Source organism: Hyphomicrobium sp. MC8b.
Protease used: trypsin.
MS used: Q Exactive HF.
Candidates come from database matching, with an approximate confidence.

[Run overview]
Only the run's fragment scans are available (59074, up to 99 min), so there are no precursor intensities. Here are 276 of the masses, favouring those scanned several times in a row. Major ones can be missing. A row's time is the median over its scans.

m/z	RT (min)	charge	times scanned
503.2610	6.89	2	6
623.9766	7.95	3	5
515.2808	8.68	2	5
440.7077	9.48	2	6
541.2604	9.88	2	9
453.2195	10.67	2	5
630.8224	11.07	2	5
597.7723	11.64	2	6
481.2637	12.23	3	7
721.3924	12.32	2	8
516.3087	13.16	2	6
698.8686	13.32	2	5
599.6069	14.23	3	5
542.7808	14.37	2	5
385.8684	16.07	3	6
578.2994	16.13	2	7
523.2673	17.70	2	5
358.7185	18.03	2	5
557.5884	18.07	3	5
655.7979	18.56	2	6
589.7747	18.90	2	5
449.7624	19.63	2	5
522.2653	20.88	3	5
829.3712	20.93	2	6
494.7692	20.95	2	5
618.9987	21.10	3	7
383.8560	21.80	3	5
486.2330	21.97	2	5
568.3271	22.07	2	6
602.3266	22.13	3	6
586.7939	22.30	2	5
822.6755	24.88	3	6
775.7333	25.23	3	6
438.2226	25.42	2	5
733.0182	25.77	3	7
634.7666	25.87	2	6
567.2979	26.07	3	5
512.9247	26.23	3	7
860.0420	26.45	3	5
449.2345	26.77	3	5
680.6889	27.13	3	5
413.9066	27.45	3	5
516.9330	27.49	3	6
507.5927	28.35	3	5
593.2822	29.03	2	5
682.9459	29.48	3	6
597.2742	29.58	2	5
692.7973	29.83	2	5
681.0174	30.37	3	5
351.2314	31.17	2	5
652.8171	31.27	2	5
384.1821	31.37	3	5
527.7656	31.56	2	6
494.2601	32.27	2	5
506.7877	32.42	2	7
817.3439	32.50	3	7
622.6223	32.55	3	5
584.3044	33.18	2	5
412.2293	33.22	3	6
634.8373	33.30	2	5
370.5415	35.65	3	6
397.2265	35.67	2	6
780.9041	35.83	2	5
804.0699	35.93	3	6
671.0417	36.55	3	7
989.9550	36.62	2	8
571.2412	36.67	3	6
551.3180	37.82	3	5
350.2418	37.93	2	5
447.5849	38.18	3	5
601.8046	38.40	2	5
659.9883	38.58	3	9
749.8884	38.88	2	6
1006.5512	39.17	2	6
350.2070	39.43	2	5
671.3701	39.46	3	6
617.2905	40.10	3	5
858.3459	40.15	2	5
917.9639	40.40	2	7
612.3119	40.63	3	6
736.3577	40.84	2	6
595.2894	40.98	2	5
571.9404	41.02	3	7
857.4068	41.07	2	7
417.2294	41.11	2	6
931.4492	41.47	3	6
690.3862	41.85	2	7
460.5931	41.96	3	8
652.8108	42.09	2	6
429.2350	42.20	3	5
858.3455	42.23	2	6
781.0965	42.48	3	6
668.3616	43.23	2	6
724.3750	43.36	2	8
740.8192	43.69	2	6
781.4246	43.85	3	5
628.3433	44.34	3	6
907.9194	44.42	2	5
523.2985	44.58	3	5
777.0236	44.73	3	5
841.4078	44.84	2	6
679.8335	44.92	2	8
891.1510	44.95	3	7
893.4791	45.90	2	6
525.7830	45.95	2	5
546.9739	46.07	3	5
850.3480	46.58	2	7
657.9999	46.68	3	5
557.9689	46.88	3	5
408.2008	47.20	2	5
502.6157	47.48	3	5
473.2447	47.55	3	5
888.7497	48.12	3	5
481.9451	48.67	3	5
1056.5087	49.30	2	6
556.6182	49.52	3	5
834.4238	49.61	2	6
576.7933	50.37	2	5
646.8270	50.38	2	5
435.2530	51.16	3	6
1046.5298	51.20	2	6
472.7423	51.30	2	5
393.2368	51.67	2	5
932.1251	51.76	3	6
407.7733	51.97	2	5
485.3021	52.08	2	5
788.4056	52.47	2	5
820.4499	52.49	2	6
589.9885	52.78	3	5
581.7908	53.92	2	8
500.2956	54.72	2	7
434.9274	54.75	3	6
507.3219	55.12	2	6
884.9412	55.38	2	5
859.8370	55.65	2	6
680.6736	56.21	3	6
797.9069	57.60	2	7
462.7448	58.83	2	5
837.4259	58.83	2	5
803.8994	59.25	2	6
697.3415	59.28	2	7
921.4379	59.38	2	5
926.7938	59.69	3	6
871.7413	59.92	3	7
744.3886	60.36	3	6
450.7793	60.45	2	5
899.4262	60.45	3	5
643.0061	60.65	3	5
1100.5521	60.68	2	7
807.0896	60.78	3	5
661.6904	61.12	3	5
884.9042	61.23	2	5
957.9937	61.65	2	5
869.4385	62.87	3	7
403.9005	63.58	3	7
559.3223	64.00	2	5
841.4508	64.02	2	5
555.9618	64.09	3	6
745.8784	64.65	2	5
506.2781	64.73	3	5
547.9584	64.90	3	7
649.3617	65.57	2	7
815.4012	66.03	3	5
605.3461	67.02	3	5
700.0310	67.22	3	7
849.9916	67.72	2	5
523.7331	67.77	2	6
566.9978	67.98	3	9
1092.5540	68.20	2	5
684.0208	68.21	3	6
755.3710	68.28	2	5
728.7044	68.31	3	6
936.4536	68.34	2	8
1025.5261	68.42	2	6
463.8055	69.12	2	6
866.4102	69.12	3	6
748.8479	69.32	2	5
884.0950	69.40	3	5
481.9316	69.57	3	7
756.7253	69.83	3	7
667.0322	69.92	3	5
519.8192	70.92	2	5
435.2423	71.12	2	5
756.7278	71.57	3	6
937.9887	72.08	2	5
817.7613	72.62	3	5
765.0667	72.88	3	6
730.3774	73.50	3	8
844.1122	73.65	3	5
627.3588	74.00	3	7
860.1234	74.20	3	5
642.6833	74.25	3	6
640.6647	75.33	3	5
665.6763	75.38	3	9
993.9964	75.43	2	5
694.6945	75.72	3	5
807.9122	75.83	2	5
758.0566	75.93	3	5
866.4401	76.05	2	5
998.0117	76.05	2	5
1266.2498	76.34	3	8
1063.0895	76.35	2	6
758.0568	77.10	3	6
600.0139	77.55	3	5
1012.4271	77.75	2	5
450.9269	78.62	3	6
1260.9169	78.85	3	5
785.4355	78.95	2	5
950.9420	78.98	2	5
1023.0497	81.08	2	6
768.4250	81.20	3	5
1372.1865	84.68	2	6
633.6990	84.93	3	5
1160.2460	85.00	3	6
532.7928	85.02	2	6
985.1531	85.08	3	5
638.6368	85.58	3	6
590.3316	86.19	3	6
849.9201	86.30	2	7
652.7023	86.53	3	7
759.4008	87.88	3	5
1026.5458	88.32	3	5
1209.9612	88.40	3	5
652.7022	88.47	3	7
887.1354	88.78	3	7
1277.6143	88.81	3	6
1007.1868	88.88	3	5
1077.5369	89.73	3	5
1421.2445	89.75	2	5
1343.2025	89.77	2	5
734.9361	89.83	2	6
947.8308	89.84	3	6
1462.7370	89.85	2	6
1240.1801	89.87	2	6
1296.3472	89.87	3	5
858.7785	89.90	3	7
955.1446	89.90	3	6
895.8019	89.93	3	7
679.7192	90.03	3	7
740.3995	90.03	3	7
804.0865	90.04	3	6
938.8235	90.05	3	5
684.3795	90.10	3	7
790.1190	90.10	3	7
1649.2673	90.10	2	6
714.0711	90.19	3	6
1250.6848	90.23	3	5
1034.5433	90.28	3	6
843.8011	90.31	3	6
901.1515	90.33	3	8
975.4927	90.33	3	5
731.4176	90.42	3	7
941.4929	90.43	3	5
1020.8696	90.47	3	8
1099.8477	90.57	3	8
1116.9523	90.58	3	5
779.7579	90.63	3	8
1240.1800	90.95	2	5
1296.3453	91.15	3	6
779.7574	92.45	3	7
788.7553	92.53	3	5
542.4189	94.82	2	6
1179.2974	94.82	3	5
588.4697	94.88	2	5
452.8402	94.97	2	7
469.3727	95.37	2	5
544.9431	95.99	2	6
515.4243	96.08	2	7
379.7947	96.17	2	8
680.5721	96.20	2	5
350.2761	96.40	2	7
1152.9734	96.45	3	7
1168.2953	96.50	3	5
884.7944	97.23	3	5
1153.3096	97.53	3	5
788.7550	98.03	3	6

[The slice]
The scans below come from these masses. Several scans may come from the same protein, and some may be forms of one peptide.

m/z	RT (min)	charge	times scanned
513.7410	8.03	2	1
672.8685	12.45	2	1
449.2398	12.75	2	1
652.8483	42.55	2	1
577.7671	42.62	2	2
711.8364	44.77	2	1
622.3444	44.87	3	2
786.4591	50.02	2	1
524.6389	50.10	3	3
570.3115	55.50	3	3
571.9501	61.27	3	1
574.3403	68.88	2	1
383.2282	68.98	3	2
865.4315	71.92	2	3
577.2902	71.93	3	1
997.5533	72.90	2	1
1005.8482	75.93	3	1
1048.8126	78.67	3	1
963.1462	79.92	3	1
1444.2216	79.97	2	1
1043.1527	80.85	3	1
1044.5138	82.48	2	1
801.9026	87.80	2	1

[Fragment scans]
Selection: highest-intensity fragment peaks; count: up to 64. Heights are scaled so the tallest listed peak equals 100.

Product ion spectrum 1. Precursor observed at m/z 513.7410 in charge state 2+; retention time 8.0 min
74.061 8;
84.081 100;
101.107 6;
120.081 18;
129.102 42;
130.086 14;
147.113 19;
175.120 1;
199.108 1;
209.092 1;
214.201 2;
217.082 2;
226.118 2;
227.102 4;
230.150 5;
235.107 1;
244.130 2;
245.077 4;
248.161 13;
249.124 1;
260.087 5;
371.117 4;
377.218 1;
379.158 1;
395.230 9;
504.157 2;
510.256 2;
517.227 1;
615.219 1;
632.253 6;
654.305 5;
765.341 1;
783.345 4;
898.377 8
Peptide call: KDESGDFTK
ID confidence: firm, 99%
Fragment ions:
m/z 147.11: y1 +K
m/z 248.16: y2 +T
m/z 395.23: y3 +F
m/z 510.26: y4 +D
m/z 654.31: y6 +SG
m/z 783.35: y7 +E
m/z 898.38: y8 +D
m/z 244.13: b2 +KD
m/z 517.23: b5 +ESG
m/z 632.25: b6 +D
m/z 129.10: y1-H2O
m/z 130.09: y1-NH3
m/z 230.15: y2-H2O
m/z 377.22: y3-H2O
m/z 765.34: y7-H2O
m/z 226.12: b2-H2O
m/z 227.10: b2-NH3
m/z 101.11: a1
m/z 217.08: int ES
m/z 245.08: int DE
m/z 249.12: int FT
m/z 260.09: int SGD
m/z 74.06: immonium T
m/z 84.08: immonium K-NH3
m/z 120.08: immonium F

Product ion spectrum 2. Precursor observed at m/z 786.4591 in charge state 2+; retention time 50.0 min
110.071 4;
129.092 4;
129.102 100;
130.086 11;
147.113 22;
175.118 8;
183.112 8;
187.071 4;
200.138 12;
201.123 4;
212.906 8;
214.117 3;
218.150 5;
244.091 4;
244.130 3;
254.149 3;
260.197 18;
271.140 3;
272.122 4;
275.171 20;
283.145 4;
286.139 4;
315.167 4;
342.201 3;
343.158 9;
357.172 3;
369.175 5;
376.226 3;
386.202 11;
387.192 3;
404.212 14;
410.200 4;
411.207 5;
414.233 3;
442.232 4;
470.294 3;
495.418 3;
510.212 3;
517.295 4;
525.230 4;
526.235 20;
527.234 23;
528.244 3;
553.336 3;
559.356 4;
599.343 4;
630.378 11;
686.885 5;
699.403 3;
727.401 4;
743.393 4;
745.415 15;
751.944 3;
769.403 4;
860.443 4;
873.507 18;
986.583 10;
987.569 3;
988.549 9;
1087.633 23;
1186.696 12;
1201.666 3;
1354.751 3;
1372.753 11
Peptide call: AKGEVTIKDLIEGAK
ID confidence: good, 90%
Fragment ions:
m/z 147.11: y1 +K
m/z 218.15: y2 +A
m/z 275.17: y3 +G
m/z 404.21: y4 +E
m/z 517.30: y5 +I
m/z 630.38: y6 +L
m/z 745.42: y7 +D
m/z 873.51: y8 +K
m/z 986.58: y9 +I
m/z 1087.63: y10 +T
m/z 1186.70: y11 +V
m/z 1372.75: y13 +GE
m/z 686.89: y13++
m/z 200.14: b2 +AK
m/z 386.20: b4 +GE
m/z 699.40: b7 +VTI
m/z 1354.75: b13
m/z 129.10: y1-H2O
m/z 130.09: y1-NH3
m/z 201.12: y2-NH3
m/z 387.19: y4-NH3
m/z 727.40: y7-H2O
m/z 183.11: b2-NH3
m/z 369.18: b4-NH3
m/z 187.07: int GE
m/z 244.13: int KD
m/z 286.14: int GEV
m/z 315.17: int KGE
m/z 342.20: int DLI
m/z 414.23: int KGEV
m/z 470.29: int IKDL

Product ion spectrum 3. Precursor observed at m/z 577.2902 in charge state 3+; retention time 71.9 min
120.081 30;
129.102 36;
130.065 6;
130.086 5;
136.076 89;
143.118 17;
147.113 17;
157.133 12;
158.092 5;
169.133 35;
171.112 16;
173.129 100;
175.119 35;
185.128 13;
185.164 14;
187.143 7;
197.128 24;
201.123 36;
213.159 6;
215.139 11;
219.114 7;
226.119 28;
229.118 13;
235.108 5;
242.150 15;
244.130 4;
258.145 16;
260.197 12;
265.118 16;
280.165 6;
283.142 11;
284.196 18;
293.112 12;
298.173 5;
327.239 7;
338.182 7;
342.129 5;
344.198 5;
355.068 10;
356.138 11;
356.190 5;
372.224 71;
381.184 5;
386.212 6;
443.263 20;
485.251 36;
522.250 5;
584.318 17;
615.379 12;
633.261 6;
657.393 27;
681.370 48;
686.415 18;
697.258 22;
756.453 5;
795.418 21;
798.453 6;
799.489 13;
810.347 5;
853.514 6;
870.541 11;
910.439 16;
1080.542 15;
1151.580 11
Peptide call: SLASGYAGIDNPVFYR
ID confidence: firm, 99%
Fragment ions:
m/z 175.12: y1 +R
m/z 338.18: y2 +Y
m/z 485.25: y3 +F
m/z 584.32: y4 +V
m/z 681.37: y5 +P
m/z 795.42: y6 +N
m/z 910.44: y7 +D
m/z 1080.54: y9 +GI
m/z 1151.58: y10 +A
m/z 201.12: b2 +SL
m/z 158.09: y1-NH3
m/z 173.13: a2
m/z 143.12: int GI-CO
m/z 157.13: int LA-CO
m/z 169.13: int PV-CO
m/z 171.11: int GI
m/z 185.13: int LA
m/z 197.13: int PV
m/z 229.12: int ID
m/z 235.11: int YA
m/z 242.15: int AGI
m/z 344.20: int PVF
m/z 120.08: immonium F
m/z 136.08: immonium Y

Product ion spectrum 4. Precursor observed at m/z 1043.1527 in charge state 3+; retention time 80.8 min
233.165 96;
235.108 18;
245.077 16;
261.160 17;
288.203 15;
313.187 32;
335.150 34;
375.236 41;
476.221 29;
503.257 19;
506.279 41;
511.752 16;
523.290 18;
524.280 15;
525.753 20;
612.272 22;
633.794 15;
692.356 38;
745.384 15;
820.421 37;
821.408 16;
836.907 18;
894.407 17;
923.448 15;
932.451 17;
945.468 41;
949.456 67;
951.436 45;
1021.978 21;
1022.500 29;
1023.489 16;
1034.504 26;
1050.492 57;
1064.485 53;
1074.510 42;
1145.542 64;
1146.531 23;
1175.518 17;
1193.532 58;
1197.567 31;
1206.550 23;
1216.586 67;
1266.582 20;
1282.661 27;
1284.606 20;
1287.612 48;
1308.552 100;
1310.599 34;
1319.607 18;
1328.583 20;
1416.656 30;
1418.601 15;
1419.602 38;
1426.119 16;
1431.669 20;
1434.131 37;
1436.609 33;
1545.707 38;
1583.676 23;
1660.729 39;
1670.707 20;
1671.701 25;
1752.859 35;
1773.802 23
Peptide call: FLPDQDRPNAGVFSFQDEDEQWMSLR
ID confidence: good, 90%
Fragment ions:
m/z 288.20: y2 +LR
m/z 375.24: y3 +S
m/z 506.28: y4 +M
m/z 692.36: y5 +W
m/z 820.42: y6 +Q
m/z 949.46: y7 +E
m/z 1064.49: y8 +D
m/z 1193.53: y9 +E
m/z 1308.55: y10 +D
m/z 1436.61: y11 +Q
m/z 1583.68: y12 +F
m/z 1670.71: y13 +S
m/z 1206.55: y20++
m/z 1434.13: y24++
m/z 261.16: b2 +FL
m/z 1175.52: y9-H2O
m/z 1418.60: y11-H2O
m/z 1419.60: y11-NH3
m/z 233.17: a2
m/z 235.11: int FS
m/z 245.08: int DE
m/z 612.27: int PDQDR
m/z 1671.70: y13 iso1
Another precursor seems to contribute: QALLDEEAAAEAELEAAADR/2 at m/z 1043.50, with b3 313.19, y5 503.26, y7 745.38, y9 945.47, y10 1074.51, y11 1145.54, y12 1216.59, y13 1287.61, y14 1416.66, y15 1545.71, y16 1660.73, y17 1773.80

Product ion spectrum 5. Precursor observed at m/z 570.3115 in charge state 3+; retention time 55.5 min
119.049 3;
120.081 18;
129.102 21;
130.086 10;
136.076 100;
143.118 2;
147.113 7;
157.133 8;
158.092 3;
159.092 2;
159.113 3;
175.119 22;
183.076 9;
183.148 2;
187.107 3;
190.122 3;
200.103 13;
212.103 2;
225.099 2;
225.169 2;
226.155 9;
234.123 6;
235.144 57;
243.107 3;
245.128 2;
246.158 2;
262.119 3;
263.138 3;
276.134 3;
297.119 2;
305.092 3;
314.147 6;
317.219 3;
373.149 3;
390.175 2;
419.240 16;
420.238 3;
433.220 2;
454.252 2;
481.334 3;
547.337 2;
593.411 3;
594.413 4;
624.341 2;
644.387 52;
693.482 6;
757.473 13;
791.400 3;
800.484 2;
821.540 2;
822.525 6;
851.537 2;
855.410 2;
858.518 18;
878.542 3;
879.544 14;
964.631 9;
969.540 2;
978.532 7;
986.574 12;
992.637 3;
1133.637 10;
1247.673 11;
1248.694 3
Peptide call: YVAQNFQTLPKPFR
ID confidence: firm, 99%
Fragment ions:
m/z 175.12: y1 +R
m/z 419.24: y3 +PF
m/z 547.34: y4 +K
m/z 644.39: y5 +P
m/z 757.47: y6 +L
m/z 858.52: y7 +T
m/z 986.57: y8 +Q
m/z 1133.64: y9 +F
m/z 1247.67: y10 +N
m/z 624.34: y10++
m/z 263.14: b2 +YV
m/z 158.09: y1-NH3
m/z 969.54: y8-NH3
m/z 245.13: b2-H2O
m/z 235.14: a2
m/z 200.10: int AQ
m/z 226.16: int PK
m/z 234.12: int NF-CO
m/z 243.11: int QN
m/z 262.12: int NF
m/z 276.13: int FQ
m/z 314.15: int AQN
m/z 390.18: int QNF
m/z 120.08: immonium F
m/z 136.08: immonium Y

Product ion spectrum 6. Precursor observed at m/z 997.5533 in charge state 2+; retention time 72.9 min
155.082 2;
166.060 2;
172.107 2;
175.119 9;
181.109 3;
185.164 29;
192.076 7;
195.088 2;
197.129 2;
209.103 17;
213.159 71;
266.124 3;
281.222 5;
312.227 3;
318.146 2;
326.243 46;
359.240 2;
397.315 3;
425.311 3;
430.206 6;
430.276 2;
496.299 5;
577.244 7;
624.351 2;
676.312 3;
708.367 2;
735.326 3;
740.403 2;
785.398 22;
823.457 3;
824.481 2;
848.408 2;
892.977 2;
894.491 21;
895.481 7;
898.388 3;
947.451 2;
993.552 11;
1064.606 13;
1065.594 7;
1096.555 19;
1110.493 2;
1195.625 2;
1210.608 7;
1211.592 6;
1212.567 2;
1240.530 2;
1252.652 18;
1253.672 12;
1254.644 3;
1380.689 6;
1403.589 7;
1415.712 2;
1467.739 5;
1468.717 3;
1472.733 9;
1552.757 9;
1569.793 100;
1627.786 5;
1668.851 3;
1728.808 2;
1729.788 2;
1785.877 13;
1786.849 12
Peptide call: VIIVPGYGMAVAQAQHALR
ID confidence: firm, 99%
Fragment ions:
m/z 175.12: y1 +R
m/z 359.24: y3 +AL
m/z 496.30: y4 +H
m/z 624.35: y5 +Q
m/z 823.46: y7 +QA
m/z 894.49: y8 +A
m/z 993.55: y9 +V
m/z 1064.61: y10 +A
m/z 1195.63: y11 +M
m/z 1252.65: y12 +G
m/z 1415.71: y13 +Y
m/z 708.37: y13++
m/z 1472.73: y14 +G
m/z 1569.79: y15 +P
m/z 785.40: y15++
m/z 1668.85: y16 +V
m/z 213.16: b2 +VI
m/z 326.24: b3 +I
m/z 425.31: b4 +V
m/z 1552.76: y15-NH3
m/z 185.16: a2
m/z 397.32: a4
m/z 155.08: int PG
m/z 181.11: int HA-CO
m/z 197.13: int VP
m/z 209.10: int HA
m/z 266.12: int QH
m/z 318.15: int PGY
m/z 577.24: int PGYGMA

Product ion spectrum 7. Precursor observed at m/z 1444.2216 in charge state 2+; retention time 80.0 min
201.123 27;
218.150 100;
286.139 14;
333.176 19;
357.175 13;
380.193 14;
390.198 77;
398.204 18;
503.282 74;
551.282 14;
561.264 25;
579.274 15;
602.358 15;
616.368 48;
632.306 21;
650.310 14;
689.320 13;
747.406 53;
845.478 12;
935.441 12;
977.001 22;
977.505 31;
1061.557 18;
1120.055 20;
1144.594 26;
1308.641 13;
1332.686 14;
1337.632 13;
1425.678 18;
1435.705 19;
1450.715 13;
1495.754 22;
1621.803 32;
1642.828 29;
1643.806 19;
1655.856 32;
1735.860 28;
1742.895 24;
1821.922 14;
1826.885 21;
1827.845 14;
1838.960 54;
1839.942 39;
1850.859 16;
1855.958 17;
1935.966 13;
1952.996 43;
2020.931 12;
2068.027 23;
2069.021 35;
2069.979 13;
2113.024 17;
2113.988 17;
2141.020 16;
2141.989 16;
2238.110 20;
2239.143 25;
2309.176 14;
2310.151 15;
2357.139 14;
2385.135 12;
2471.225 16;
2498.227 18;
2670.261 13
Peptide call: no confident match

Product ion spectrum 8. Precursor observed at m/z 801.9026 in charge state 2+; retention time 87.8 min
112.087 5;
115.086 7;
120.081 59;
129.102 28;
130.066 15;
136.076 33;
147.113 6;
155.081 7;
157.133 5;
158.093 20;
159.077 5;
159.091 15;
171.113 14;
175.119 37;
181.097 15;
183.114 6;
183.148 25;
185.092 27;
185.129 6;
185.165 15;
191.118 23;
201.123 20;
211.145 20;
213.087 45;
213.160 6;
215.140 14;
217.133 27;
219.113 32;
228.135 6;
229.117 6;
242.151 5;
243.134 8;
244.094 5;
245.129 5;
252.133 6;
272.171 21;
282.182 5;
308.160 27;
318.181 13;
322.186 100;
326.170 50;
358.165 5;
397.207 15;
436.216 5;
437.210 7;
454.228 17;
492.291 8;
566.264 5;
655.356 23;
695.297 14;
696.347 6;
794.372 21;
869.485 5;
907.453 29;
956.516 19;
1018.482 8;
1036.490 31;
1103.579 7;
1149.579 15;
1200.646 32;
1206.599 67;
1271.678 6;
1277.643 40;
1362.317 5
Peptide call: unassigned

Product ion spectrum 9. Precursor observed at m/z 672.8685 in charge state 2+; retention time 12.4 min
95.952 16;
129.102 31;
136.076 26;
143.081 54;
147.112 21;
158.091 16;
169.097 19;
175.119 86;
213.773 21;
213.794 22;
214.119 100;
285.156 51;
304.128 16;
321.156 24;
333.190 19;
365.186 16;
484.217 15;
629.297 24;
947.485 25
Peptide call: AAAAIKDNKEWK
ID confidence: firm, 99%
Fragment ions:
m/z 147.11: y1 +K
m/z 333.19: y2 +W
m/z 947.49: y7
m/z 143.08: b2 +AA
m/z 214.12: b3 +A
m/z 285.16: b4 +A
m/z 129.10: y1-H2O

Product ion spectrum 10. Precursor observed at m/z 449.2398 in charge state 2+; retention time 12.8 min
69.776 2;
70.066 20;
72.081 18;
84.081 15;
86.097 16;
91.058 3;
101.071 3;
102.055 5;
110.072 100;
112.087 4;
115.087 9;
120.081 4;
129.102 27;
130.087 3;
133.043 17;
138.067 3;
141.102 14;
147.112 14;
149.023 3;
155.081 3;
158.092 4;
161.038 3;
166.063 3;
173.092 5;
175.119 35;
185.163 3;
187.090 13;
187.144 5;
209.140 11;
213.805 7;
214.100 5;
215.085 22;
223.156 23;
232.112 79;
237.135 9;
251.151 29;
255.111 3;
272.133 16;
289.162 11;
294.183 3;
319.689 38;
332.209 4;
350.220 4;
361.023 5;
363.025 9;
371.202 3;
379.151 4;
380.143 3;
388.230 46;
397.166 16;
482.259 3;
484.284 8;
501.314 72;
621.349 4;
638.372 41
Peptide call: C[Carbamidomethyl]VHIVNR
ID confidence: firm, 99%
Fragment ions:
m/z 175.12: y1 +R
m/z 289.16: y2 +N
m/z 388.23: y3 +V
m/z 501.31: y4 +I
m/z 638.37: y5 +H
m/z 319.69: y5++
m/z 397.17: b3 +C[Carbamidomethyl]VH
m/z 158.09: y1-NH3
m/z 272.13: y2-NH3
m/z 371.20: y3-NH3
m/z 484.28: y4-NH3
m/z 621.35: y5-NH3
m/z 379.15: b3-H2O
m/z 133.04: a1
m/z 232.11: a2
m/z 209.14: int VH-CO
m/z 223.16: int HI-CO
m/z 237.14: int VH
m/z 251.15: int HI
m/z 350.22: int VHI
m/z 72.08: immonium V
m/z 86.10: immonium L/I
m/z 110.07: immonium H
m/z 112.09: immonium R-NH3

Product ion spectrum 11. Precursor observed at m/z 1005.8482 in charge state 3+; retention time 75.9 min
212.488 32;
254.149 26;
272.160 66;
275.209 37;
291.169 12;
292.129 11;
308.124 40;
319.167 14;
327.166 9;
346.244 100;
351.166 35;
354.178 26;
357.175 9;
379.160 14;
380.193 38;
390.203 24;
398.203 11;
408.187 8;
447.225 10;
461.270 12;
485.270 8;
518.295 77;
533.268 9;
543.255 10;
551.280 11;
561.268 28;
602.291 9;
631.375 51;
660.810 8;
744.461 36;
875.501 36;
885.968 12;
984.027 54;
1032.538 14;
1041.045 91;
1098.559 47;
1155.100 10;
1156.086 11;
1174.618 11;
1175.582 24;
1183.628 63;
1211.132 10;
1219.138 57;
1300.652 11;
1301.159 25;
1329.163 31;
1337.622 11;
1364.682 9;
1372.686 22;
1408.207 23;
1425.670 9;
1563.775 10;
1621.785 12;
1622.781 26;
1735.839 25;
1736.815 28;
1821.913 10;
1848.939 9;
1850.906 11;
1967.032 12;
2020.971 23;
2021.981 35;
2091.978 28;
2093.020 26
Peptide call: none found

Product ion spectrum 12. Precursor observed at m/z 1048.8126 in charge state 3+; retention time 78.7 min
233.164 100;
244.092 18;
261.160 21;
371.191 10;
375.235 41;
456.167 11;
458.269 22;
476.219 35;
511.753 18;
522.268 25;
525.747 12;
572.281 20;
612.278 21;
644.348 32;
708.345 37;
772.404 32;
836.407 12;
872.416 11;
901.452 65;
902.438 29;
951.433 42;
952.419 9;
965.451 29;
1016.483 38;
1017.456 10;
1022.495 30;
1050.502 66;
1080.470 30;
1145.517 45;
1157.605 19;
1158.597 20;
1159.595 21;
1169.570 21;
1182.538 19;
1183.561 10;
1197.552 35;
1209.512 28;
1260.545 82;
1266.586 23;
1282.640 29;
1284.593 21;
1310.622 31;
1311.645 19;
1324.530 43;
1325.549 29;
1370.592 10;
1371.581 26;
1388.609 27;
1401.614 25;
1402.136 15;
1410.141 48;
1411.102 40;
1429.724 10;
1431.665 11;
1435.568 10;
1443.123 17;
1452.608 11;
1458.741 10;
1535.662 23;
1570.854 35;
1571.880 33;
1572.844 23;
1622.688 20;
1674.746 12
Peptide call: FLPDQDRPNAGVFSFQDEDEQWM[Oxidation]SLR picked at isotope +1
ID confidence: good, 85%
Not ruled out: none of these, speculative, 15%
Fragment ions:
m/z 375.24: y3 +SLR
m/z 522.27: y4 +M[Oxidation]
m/z 708.35: y5 +W
m/z 836.41: y6 +Q
m/z 965.45: y7 +E
m/z 1080.47: y8 +D
m/z 1209.51: y9 +E
m/z 1324.53: y10 +D
m/z 1452.61: y11 +Q
m/z 261.16: b2 +FL
m/z 872.42: b7
m/z 1310.62: b12
m/z 458.27: y4-CH4SO
m/z 644.35: y5-CH4SO
m/z 772.40: y6-CH4SO
m/z 1260.55: y10-CH4SO
m/z 1388.61: y11-CH4SO
m/z 1435.57: y11-NH3
m/z 1535.66: y12-CH4SO
m/z 901.45: b16-H2O++
m/z 1145.52: b20-H2O++
m/z 233.16: a2
m/z 1282.64: a12
m/z 456.17: int PDQD

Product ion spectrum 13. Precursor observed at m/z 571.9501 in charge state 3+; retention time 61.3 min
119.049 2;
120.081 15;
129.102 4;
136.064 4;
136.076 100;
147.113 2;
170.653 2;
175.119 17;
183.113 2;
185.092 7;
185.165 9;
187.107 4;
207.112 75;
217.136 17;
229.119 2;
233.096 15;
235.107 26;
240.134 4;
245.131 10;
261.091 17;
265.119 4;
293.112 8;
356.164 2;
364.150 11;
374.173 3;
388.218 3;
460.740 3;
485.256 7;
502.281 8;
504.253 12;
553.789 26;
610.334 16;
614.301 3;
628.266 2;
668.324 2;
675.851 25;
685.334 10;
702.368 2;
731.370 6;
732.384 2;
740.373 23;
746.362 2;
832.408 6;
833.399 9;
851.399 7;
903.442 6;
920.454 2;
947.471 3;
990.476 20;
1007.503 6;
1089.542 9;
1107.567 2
Peptide call: AYEMIVSAFAEGNRR
ID confidence: firm, 99%
Fragment ions:
m/z 175.12: y1 +R
m/z 502.28: y4 +GNR
m/z 702.37: y6 +AE
m/z 920.45: y8 +AF
m/z 460.74: y8++
m/z 1007.50: y9 +S
m/z 504.25: y9++
m/z 553.79: y10++ +V
m/z 610.33: y11++ +I
m/z 675.85: y12++ +M
m/z 740.37: y13++ +E
m/z 235.11: b2 +AY
m/z 364.15: b3 +E
m/z 485.26: y4-NH3
m/z 614.30: y5-NH3
m/z 685.33: y6-NH3
m/z 832.41: y7-NH3
m/z 903.44: y8-NH3
m/z 990.48: y9-NH3
m/z 1089.54: y10-NH3
m/z 731.37: y13-H2O++
m/z 207.11: a2
m/z 187.11: int VS
m/z 217.14: int MI-CO
m/z 233.10: int EM-CO
m/z 245.13: int MI
m/z 261.09: int EM
m/z 265.12: int YE-CO
m/z 293.11: int YE
m/z 356.16: int EMI-H2O
m/z 374.17: int EMI
m/z 120.08: immonium F
m/z 136.08: immonium Y

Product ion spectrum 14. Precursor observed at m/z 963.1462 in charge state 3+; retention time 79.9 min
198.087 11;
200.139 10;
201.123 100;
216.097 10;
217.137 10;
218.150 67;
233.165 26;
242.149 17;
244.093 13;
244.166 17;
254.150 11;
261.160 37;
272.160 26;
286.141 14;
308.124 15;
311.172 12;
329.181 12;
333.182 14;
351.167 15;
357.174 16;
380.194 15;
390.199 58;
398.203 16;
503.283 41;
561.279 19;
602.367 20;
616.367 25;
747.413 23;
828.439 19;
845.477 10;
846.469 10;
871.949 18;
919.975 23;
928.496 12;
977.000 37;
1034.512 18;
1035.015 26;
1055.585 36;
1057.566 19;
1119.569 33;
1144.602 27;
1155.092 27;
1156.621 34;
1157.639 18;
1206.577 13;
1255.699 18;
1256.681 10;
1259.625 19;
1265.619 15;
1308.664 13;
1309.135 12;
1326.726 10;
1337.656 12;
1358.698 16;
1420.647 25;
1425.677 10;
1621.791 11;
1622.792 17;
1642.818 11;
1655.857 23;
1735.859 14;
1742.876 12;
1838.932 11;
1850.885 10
Peptide call: not identified

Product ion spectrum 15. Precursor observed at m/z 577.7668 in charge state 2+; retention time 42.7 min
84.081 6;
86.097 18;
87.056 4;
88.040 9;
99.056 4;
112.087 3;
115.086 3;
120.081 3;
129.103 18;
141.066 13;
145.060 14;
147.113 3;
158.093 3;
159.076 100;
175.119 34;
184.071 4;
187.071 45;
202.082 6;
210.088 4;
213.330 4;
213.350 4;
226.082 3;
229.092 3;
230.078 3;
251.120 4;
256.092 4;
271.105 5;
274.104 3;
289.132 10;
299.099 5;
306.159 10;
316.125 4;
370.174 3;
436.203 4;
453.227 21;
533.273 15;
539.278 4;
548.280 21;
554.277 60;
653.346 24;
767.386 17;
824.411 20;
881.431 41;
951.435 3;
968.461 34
Peptide call: DASGGNVTFMR
ID confidence: firm, 99%
Fragment ions:
m/z 175.12: y1 +R
m/z 306.16: y2 +M
m/z 453.23: y3 +F
m/z 554.28: y4 +T
m/z 653.35: y5 +V
m/z 767.39: y6 +N
m/z 824.41: y7 +G
m/z 881.43: y8 +G
m/z 968.46: y9 +S
m/z 187.07: b2 +DA
m/z 274.10: b3 +S
m/z 158.09: y1-NH3
m/z 289.13: y2-NH3
m/z 436.20: y3-NH3
m/z 951.44: y9-NH3
m/z 256.09: b3-H2O
m/z 88.04: a1
m/z 159.08: a2
m/z 145.06: int SG
m/z 184.07: int SGG-H2O
m/z 202.08: int SGG
m/z 229.09: int GGN
m/z 316.13: int SGGN
m/z 87.06: immonium N
m/z 112.09: immonium R-NH3
m/z 120.08: immonium F

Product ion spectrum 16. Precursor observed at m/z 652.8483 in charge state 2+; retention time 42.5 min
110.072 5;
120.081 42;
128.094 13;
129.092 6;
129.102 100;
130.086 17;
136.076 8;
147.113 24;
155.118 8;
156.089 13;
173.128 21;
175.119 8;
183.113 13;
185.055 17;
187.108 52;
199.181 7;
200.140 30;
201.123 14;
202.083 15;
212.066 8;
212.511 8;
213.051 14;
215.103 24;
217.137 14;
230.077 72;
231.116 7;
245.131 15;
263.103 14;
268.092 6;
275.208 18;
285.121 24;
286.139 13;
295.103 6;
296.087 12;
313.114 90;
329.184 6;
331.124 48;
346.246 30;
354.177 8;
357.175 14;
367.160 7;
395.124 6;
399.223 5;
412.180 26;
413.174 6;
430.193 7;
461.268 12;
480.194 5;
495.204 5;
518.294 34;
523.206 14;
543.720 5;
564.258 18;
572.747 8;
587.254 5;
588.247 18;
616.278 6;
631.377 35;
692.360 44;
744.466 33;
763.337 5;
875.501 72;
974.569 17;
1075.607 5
Peptide call: none found

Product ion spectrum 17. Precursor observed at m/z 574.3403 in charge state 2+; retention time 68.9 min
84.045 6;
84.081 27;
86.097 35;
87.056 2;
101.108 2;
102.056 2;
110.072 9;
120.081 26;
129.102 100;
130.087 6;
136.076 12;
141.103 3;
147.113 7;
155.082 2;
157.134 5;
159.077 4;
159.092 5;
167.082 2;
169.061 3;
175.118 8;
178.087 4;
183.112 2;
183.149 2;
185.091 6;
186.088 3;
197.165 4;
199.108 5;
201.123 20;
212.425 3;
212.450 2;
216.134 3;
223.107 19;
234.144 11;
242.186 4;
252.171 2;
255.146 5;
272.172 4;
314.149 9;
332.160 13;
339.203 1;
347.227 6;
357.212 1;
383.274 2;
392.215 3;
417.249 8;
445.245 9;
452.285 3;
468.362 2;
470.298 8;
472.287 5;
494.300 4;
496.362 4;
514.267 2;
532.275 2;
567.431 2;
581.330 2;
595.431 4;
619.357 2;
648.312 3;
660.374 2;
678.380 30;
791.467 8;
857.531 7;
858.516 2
Peptide call: DLKIPSFLSK
ID confidence: firm, 99%
Fragment ions:
m/z 147.11: y1 +K
m/z 234.14: y2 +S
m/z 347.23: y3 +L
m/z 494.30: y4 +F
m/z 581.33: y5 +S
m/z 678.38: y6 +P
m/z 791.47: y7 +I
m/z 357.21: b3 +DLK
m/z 470.30: b4 +I
m/z 129.10: y1-H2O
m/z 130.09: y1-NH3
m/z 216.13: y2-H2O
m/z 660.37: y6-H2O
m/z 339.20: b3-H2O
m/z 452.29: b4-H2O
m/z 201.12: a2
m/z 314.15: int PSF-H2O
m/z 332.16: int PSF
m/z 445.25: int IPSF
m/z 532.28: int PSFLS
m/z 84.08: immonium K-NH3
m/z 86.10: immonium L/I
m/z 101.11: immonium K
m/z 120.08: immonium F
Another precursor seems to contribute: LRLIVFDVNEETGSK/3 at m/z 573.98, with b3 383.27, y4 392.22, b4 496.36, b5 595.43

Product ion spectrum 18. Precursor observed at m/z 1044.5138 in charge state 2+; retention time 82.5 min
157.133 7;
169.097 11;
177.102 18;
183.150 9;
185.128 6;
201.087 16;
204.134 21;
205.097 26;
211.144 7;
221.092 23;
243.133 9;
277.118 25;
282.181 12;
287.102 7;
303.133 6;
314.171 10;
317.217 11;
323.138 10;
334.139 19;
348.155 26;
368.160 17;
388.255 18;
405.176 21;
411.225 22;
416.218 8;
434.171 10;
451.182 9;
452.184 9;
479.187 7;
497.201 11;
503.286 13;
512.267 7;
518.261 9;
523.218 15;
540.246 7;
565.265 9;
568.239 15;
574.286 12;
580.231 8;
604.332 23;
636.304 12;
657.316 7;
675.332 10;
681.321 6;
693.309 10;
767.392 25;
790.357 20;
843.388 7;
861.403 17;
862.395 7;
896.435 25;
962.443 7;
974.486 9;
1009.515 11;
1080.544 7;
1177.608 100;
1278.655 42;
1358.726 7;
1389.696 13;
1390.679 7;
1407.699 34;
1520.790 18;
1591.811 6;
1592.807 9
Peptide call: YGFEALETPAIEYTDALGK
ID confidence: firm, 99%
Fragment ions:
m/z 204.13: y2 +GK
m/z 317.22: y3 +L
m/z 388.26: y4 +A
m/z 503.29: y5 +D
m/z 604.33: y6 +T
m/z 767.39: y7 +Y
m/z 896.44: y8 +E
m/z 1009.52: y9 +I
m/z 1177.61: y11 +PA
m/z 1278.66: y12 +T
m/z 1407.70: y13 +E
m/z 1520.79: y14 +L
m/z 1591.81: y15 +A
m/z 221.09: b2 +YG
m/z 368.16: b3 +F
m/z 497.20: b4 +E
m/z 568.24: b5 +A
m/z 681.32: b6 +L
m/z 1389.70: y13-H2O
m/z 1390.68: y13-NH3
m/z 479.19: b4-H2O
m/z 540.25: a5
m/z 157.13: int AL-CO
m/z 169.10: int PA
m/z 177.10: int GF-CO
m/z 185.13: int AL
m/z 201.09: int EA
m/z 205.10: int GF
m/z 243.13: int LE
m/z 277.12: int FE
m/z 282.18: int PAI
m/z 314.17: int EAL
m/z 334.14: int GFE
m/z 348.16: int FEA
m/z 405.18: int GFEA
m/z 411.23: int PAIE
m/z 451.18: int YTDA
m/z 574.29: int PAIEY
m/z 675.33: int PAIEYT
m/z 1592.81: y15 iso1

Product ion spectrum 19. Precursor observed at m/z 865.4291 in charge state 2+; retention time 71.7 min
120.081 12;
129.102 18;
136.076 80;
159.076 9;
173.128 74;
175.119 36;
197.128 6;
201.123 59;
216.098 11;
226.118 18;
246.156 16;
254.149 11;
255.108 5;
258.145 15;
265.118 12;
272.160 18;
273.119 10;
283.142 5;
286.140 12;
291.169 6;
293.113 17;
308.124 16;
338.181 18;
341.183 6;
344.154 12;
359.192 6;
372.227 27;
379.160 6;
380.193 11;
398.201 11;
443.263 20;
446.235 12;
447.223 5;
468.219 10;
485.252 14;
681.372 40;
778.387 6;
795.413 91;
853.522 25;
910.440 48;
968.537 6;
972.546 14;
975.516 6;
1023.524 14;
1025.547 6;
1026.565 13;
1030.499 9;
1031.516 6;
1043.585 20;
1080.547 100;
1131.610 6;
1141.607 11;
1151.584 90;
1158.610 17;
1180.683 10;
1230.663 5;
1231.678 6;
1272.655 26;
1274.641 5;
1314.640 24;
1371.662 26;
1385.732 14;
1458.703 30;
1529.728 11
Same neutral mass as scan 3, in a different charge state and at about the same time. Recurring here: that scan's y1, y2, y3, y5, y6, y7, y9 and y10.
Peptide call: SLASGYAGIDNPVFYR
ID confidence: firm, 99%
Fragment ions:
m/z 175.12: y1 +R
m/z 338.18: y2 +Y
m/z 485.25: y3 +F
m/z 681.37: y5 +PV
m/z 795.41: y6 +N
m/z 910.44: y7 +D
m/z 1023.52: y8 +I
m/z 1080.55: y9 +G
m/z 1151.58: y10 +A
m/z 1314.64: y11 +Y
m/z 1371.66: y12 +G
m/z 1458.70: y13 +S
m/z 1529.73: y14 +A
m/z 201.12: b2 +SL
m/z 272.16: b3 +A
m/z 359.19: b4 +S
m/z 468.22: y3-NH3
m/z 778.39: y6-NH3
m/z 254.15: b3-H2O
m/z 341.18: b4-H2O
m/z 398.20: b5-H2O
m/z 173.13: a2
m/z 159.08: int AS
m/z 197.13: int PV
m/z 216.10: int ASG
m/z 286.14: int GID
m/z 308.12: int SGY
m/z 379.16: int ASGY
m/z 120.08: immonium F
m/z 136.08: immonium Y

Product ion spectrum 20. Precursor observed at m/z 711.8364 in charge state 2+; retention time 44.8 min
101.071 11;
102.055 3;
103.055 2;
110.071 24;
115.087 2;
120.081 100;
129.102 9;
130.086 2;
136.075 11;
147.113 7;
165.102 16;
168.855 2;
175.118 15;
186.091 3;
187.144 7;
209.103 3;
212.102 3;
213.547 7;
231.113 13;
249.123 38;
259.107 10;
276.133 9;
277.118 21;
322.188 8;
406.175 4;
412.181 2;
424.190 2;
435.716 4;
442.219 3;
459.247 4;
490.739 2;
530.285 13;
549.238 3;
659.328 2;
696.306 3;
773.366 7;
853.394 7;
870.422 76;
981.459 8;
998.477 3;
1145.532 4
Peptide call: EFFQPNEAHFR picked at isotope +1
ID confidence: firm, 99%
Fragment ions:
m/z 175.12: y1 +R
m/z 322.19: y2 +F
m/z 459.25: y3 +H
m/z 530.29: y4 +A
m/z 659.33: y5 +E
m/z 773.37: y6 +N
m/z 870.42: y7 +P
m/z 435.72: y7++
m/z 998.48: y8 +Q
m/z 1145.53: y9 +F
m/z 277.12: b2 +EF
m/z 424.19: b3 +F
m/z 442.22: y3-NH3
m/z 853.39: y7-NH3
m/z 981.46: y8-NH3
m/z 490.74: y8-H2O++
m/z 259.11: b2-H2O
m/z 406.18: b3-H2O
m/z 102.06: a1
m/z 249.12: a2
m/z 209.10: int AH
m/z 212.10: int PN
m/z 276.13: int FQ
m/z 412.18: int PNEA
m/z 549.24: int PNEAH
m/z 696.31: int PNEAHF
m/z 101.07: immonium Q
m/z 110.07: immonium H
m/z 120.08: immonium F

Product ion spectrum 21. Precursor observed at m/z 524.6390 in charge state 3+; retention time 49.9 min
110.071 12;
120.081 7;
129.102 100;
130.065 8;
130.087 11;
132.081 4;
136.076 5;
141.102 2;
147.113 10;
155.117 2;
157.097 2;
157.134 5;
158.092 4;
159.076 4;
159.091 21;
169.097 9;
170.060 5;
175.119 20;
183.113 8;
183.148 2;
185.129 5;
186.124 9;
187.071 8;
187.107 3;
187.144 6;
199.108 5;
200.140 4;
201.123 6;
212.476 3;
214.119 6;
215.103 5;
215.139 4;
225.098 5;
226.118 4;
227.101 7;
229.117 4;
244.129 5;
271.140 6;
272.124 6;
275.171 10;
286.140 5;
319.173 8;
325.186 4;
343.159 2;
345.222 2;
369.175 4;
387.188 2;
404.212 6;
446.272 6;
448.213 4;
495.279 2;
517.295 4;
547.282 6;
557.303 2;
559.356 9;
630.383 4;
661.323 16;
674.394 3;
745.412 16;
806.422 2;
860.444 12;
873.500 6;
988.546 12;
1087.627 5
Same neutral mass as scan 2, in a different charge state and at about the same time. Shared peaks include that scan's y1, y3, y4, y5, y6, y7, y8 and y10.
Peptide call: AKGEVTIKDLIEGAK
ID confidence: firm, 99%
Fragment ions:
m/z 147.11: y1 +K
m/z 275.17: y3 +GA
m/z 404.21: y4 +E
m/z 517.30: y5 +I
m/z 630.38: y6 +L
m/z 745.41: y7 +D
m/z 873.50: y8 +K
m/z 1087.63: y10 +TI
m/z 200.14: b2 +AK
m/z 129.10: y1-H2O
m/z 130.09: y1-NH3
m/z 201.12: y2-NH3
m/z 387.19: y4-NH3
m/z 183.11: b2-NH3
m/z 120.08: b3-H2O++
m/z 369.18: b4-NH3
m/z 286.14: int GEV

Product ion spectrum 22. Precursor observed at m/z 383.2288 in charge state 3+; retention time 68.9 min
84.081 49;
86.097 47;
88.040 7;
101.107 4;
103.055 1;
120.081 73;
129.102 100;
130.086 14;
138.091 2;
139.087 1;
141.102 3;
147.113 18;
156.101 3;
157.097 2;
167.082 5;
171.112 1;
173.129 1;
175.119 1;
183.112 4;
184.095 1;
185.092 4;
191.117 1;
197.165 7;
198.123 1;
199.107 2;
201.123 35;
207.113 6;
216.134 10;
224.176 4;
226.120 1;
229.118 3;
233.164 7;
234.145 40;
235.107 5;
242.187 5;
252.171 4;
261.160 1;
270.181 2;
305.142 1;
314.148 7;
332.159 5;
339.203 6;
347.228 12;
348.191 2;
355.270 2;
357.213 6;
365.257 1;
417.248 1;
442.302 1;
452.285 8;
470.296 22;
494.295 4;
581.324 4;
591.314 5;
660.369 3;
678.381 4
Same neutral mass as scan 17, at another charge and at about the same time. Shared peaks include that scan's b3, b4, y1, y2, y3, y4, y5 and y6.
Peptide call: DLKIPSFLSK
ID confidence: firm, 99%
Fragment ions:
m/z 147.11: y1 +K
m/z 234.15: y2 +S
m/z 347.23: y3 +L
m/z 494.30: y4 +F
m/z 581.32: y5 +S
m/z 678.38: y6 +P
m/z 229.12: b2 +DL
m/z 357.21: b3 +K
m/z 470.30: b4 +I
m/z 129.10: y1-H2O
m/z 130.09: y1-NH3
m/z 216.13: y2-H2O
m/z 660.37: y6-H2O
m/z 339.20: b3-H2O
m/z 452.29: b4-H2O
m/z 88.04: a1
m/z 201.12: a2
m/z 442.30: a4
m/z 157.10: int PS-CO
m/z 167.08: int PS-H2O
m/z 185.09: int PS
m/z 207.11: int SF-CO
m/z 233.16: int FL-CO
m/z 235.11: int SF
m/z 242.19: int LK
m/z 261.16: int FL
m/z 314.15: int PSF-H2O
m/z 332.16: int PSF
m/z 348.19: int SFL
m/z 355.27: int LKI
m/z 84.08: immonium K-NH3
m/z 86.10: immonium L/I
m/z 101.11: immonium K
m/z 120.08: immonium F

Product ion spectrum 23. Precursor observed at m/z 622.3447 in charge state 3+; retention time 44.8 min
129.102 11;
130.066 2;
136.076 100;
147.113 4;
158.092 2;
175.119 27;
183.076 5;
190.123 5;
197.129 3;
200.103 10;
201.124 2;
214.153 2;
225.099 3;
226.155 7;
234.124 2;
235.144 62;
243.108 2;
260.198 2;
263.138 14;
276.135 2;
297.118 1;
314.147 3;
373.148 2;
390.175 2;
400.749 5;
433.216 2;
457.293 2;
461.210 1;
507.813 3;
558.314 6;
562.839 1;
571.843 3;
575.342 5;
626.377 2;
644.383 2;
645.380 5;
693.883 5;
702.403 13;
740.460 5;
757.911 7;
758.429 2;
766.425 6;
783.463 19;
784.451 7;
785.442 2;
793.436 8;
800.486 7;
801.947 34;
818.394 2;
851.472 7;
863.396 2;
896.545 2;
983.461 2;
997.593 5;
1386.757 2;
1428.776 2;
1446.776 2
Compared with scan 5, the neutral mass is about 156.10 Da heavier. Shared peaks include that scan's b2 and y1. Moved by the same mass, divided by the ion's charge: that scan's y3 to 575.34 (y4 here), y5 to 800.49 (y6 here), y10++ to 702.40 (y11++ here).
Peptide call: YVAQNFQTLPKPFRR
ID confidence: firm, 99%
Fragment ions:
m/z 175.12: y1 +R
m/z 575.34: y4 +PFR
m/z 800.49: y6 +PK
m/z 400.75: y6++
m/z 457.29: y7++ +L
m/z 507.81: y8++ +T
m/z 571.84: y9++ +Q
m/z 645.38: y10++ +F
m/z 702.40: y11++ +N
m/z 766.43: y12++ +Q
m/z 801.95: y13++ +A
m/z 851.47: y14++ +V
m/z 263.14: b2 +YV
m/z 158.09: y1-NH3
m/z 558.31: y4-NH3
m/z 783.46: y6-NH3
m/z 896.55: y7-NH3
m/z 997.59: y8-NH3
m/z 562.84: y9-H2O++
m/z 1386.76: y11-NH3
m/z 693.88: y11-NH3++
m/z 757.91: y12-NH3++
m/z 793.44: y13-NH3++
m/z 235.14: a2
m/z 200.10: int AQ
m/z 226.16: int PK
m/z 243.11: int QN
m/z 276.14: int FQ
m/z 314.15: int AQN
m/z 390.18: int QNF
m/z 626.38: int PKPFR
m/z 136.08: immonium Y

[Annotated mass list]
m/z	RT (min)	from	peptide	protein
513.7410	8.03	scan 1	KDESGDFTK	hisS
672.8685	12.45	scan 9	AAAAIKDNKEWK	hisS
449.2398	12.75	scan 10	C[Carbamidomethyl]VHIVNR	MOSC domain-containing protein (A0A1I7NU77)
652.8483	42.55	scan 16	unknown	-
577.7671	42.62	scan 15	DASGGNVTFMR	-
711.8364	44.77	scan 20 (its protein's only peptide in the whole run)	EFFQPNEAHFR picked at isotope +1	Riboflavin biosynthesis protein (A0A1I7NLM5) (rests on one peptide)
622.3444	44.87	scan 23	YVAQNFQTLPKPFRR	a variant or close relative of hisS
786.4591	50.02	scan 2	AKGEVTIKDLIEGAK	hisS
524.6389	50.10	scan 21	AKGEVTIKDLIEGAK	hisS
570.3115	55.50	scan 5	YVAQNFQTLPKPFR	a variant or close relative of hisS
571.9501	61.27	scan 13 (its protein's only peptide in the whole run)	AYEMIVSAFAEGNRR	Import inner membrane translocase subunit Tim44 (N0B999) (rests on one peptide)
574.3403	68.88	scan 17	DLKIPSFLSK	MOSC domain-containing protein (A0A1I7NU77)
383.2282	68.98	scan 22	DLKIPSFLSK	MOSC domain-containing protein (A0A1I7NU77)
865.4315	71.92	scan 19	SLASGYAGIDNPVFYR	NAD(P) transhydrogenase subunit beta (A0A1I7MWV9)
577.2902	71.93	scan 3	SLASGYAGIDNPVFYR	NAD(P) transhydrogenase subunit beta (A0A1I7MWV9)
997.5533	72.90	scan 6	VIIVPGYGMAVAQAQHALR	NAD(P) transhydrogenase subunit beta (A0A1I7MWV9)
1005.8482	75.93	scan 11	unknown	-
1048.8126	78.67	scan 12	FLPDQDRPNAGVFSFQDEDEQWM[Oxidation]SLR picked at isotope +1	hisS
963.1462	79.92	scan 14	unknown	-
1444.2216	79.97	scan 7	unknown	-
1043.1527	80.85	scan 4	FLPDQDRPNAGVFSFQDEDEQWMSLR	hisS
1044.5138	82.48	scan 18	YGFEALETPAIEYTDALGK	hisS
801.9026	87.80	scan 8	unknown	-

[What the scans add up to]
- Scans 1, 2, 4, 5, 9, 12, 18, 21 and 23: 7 peptides of Histidine--tRNA ligase (hisS, A0A1I7NLC5, Hyphomicrobium facile) or of its close relatives.
- Scans 3, 6 and 19: 2 peptides of NAD(P) transhydrogenase subunit beta (SAMN04488557_0615, A0A1I7MWV9, Hyphomicrobium facile). These scans cover residues 317-335 and 434-449 of its 472 residues.
- Scans 10, 17 and 22: 2 peptides of MOSC domain-containing protein (SAMN04488557_3648, A0A1I7NU77, Hyphomicrobium facile). These scans cover residues 143-149 and 220-229 of its 258 residues.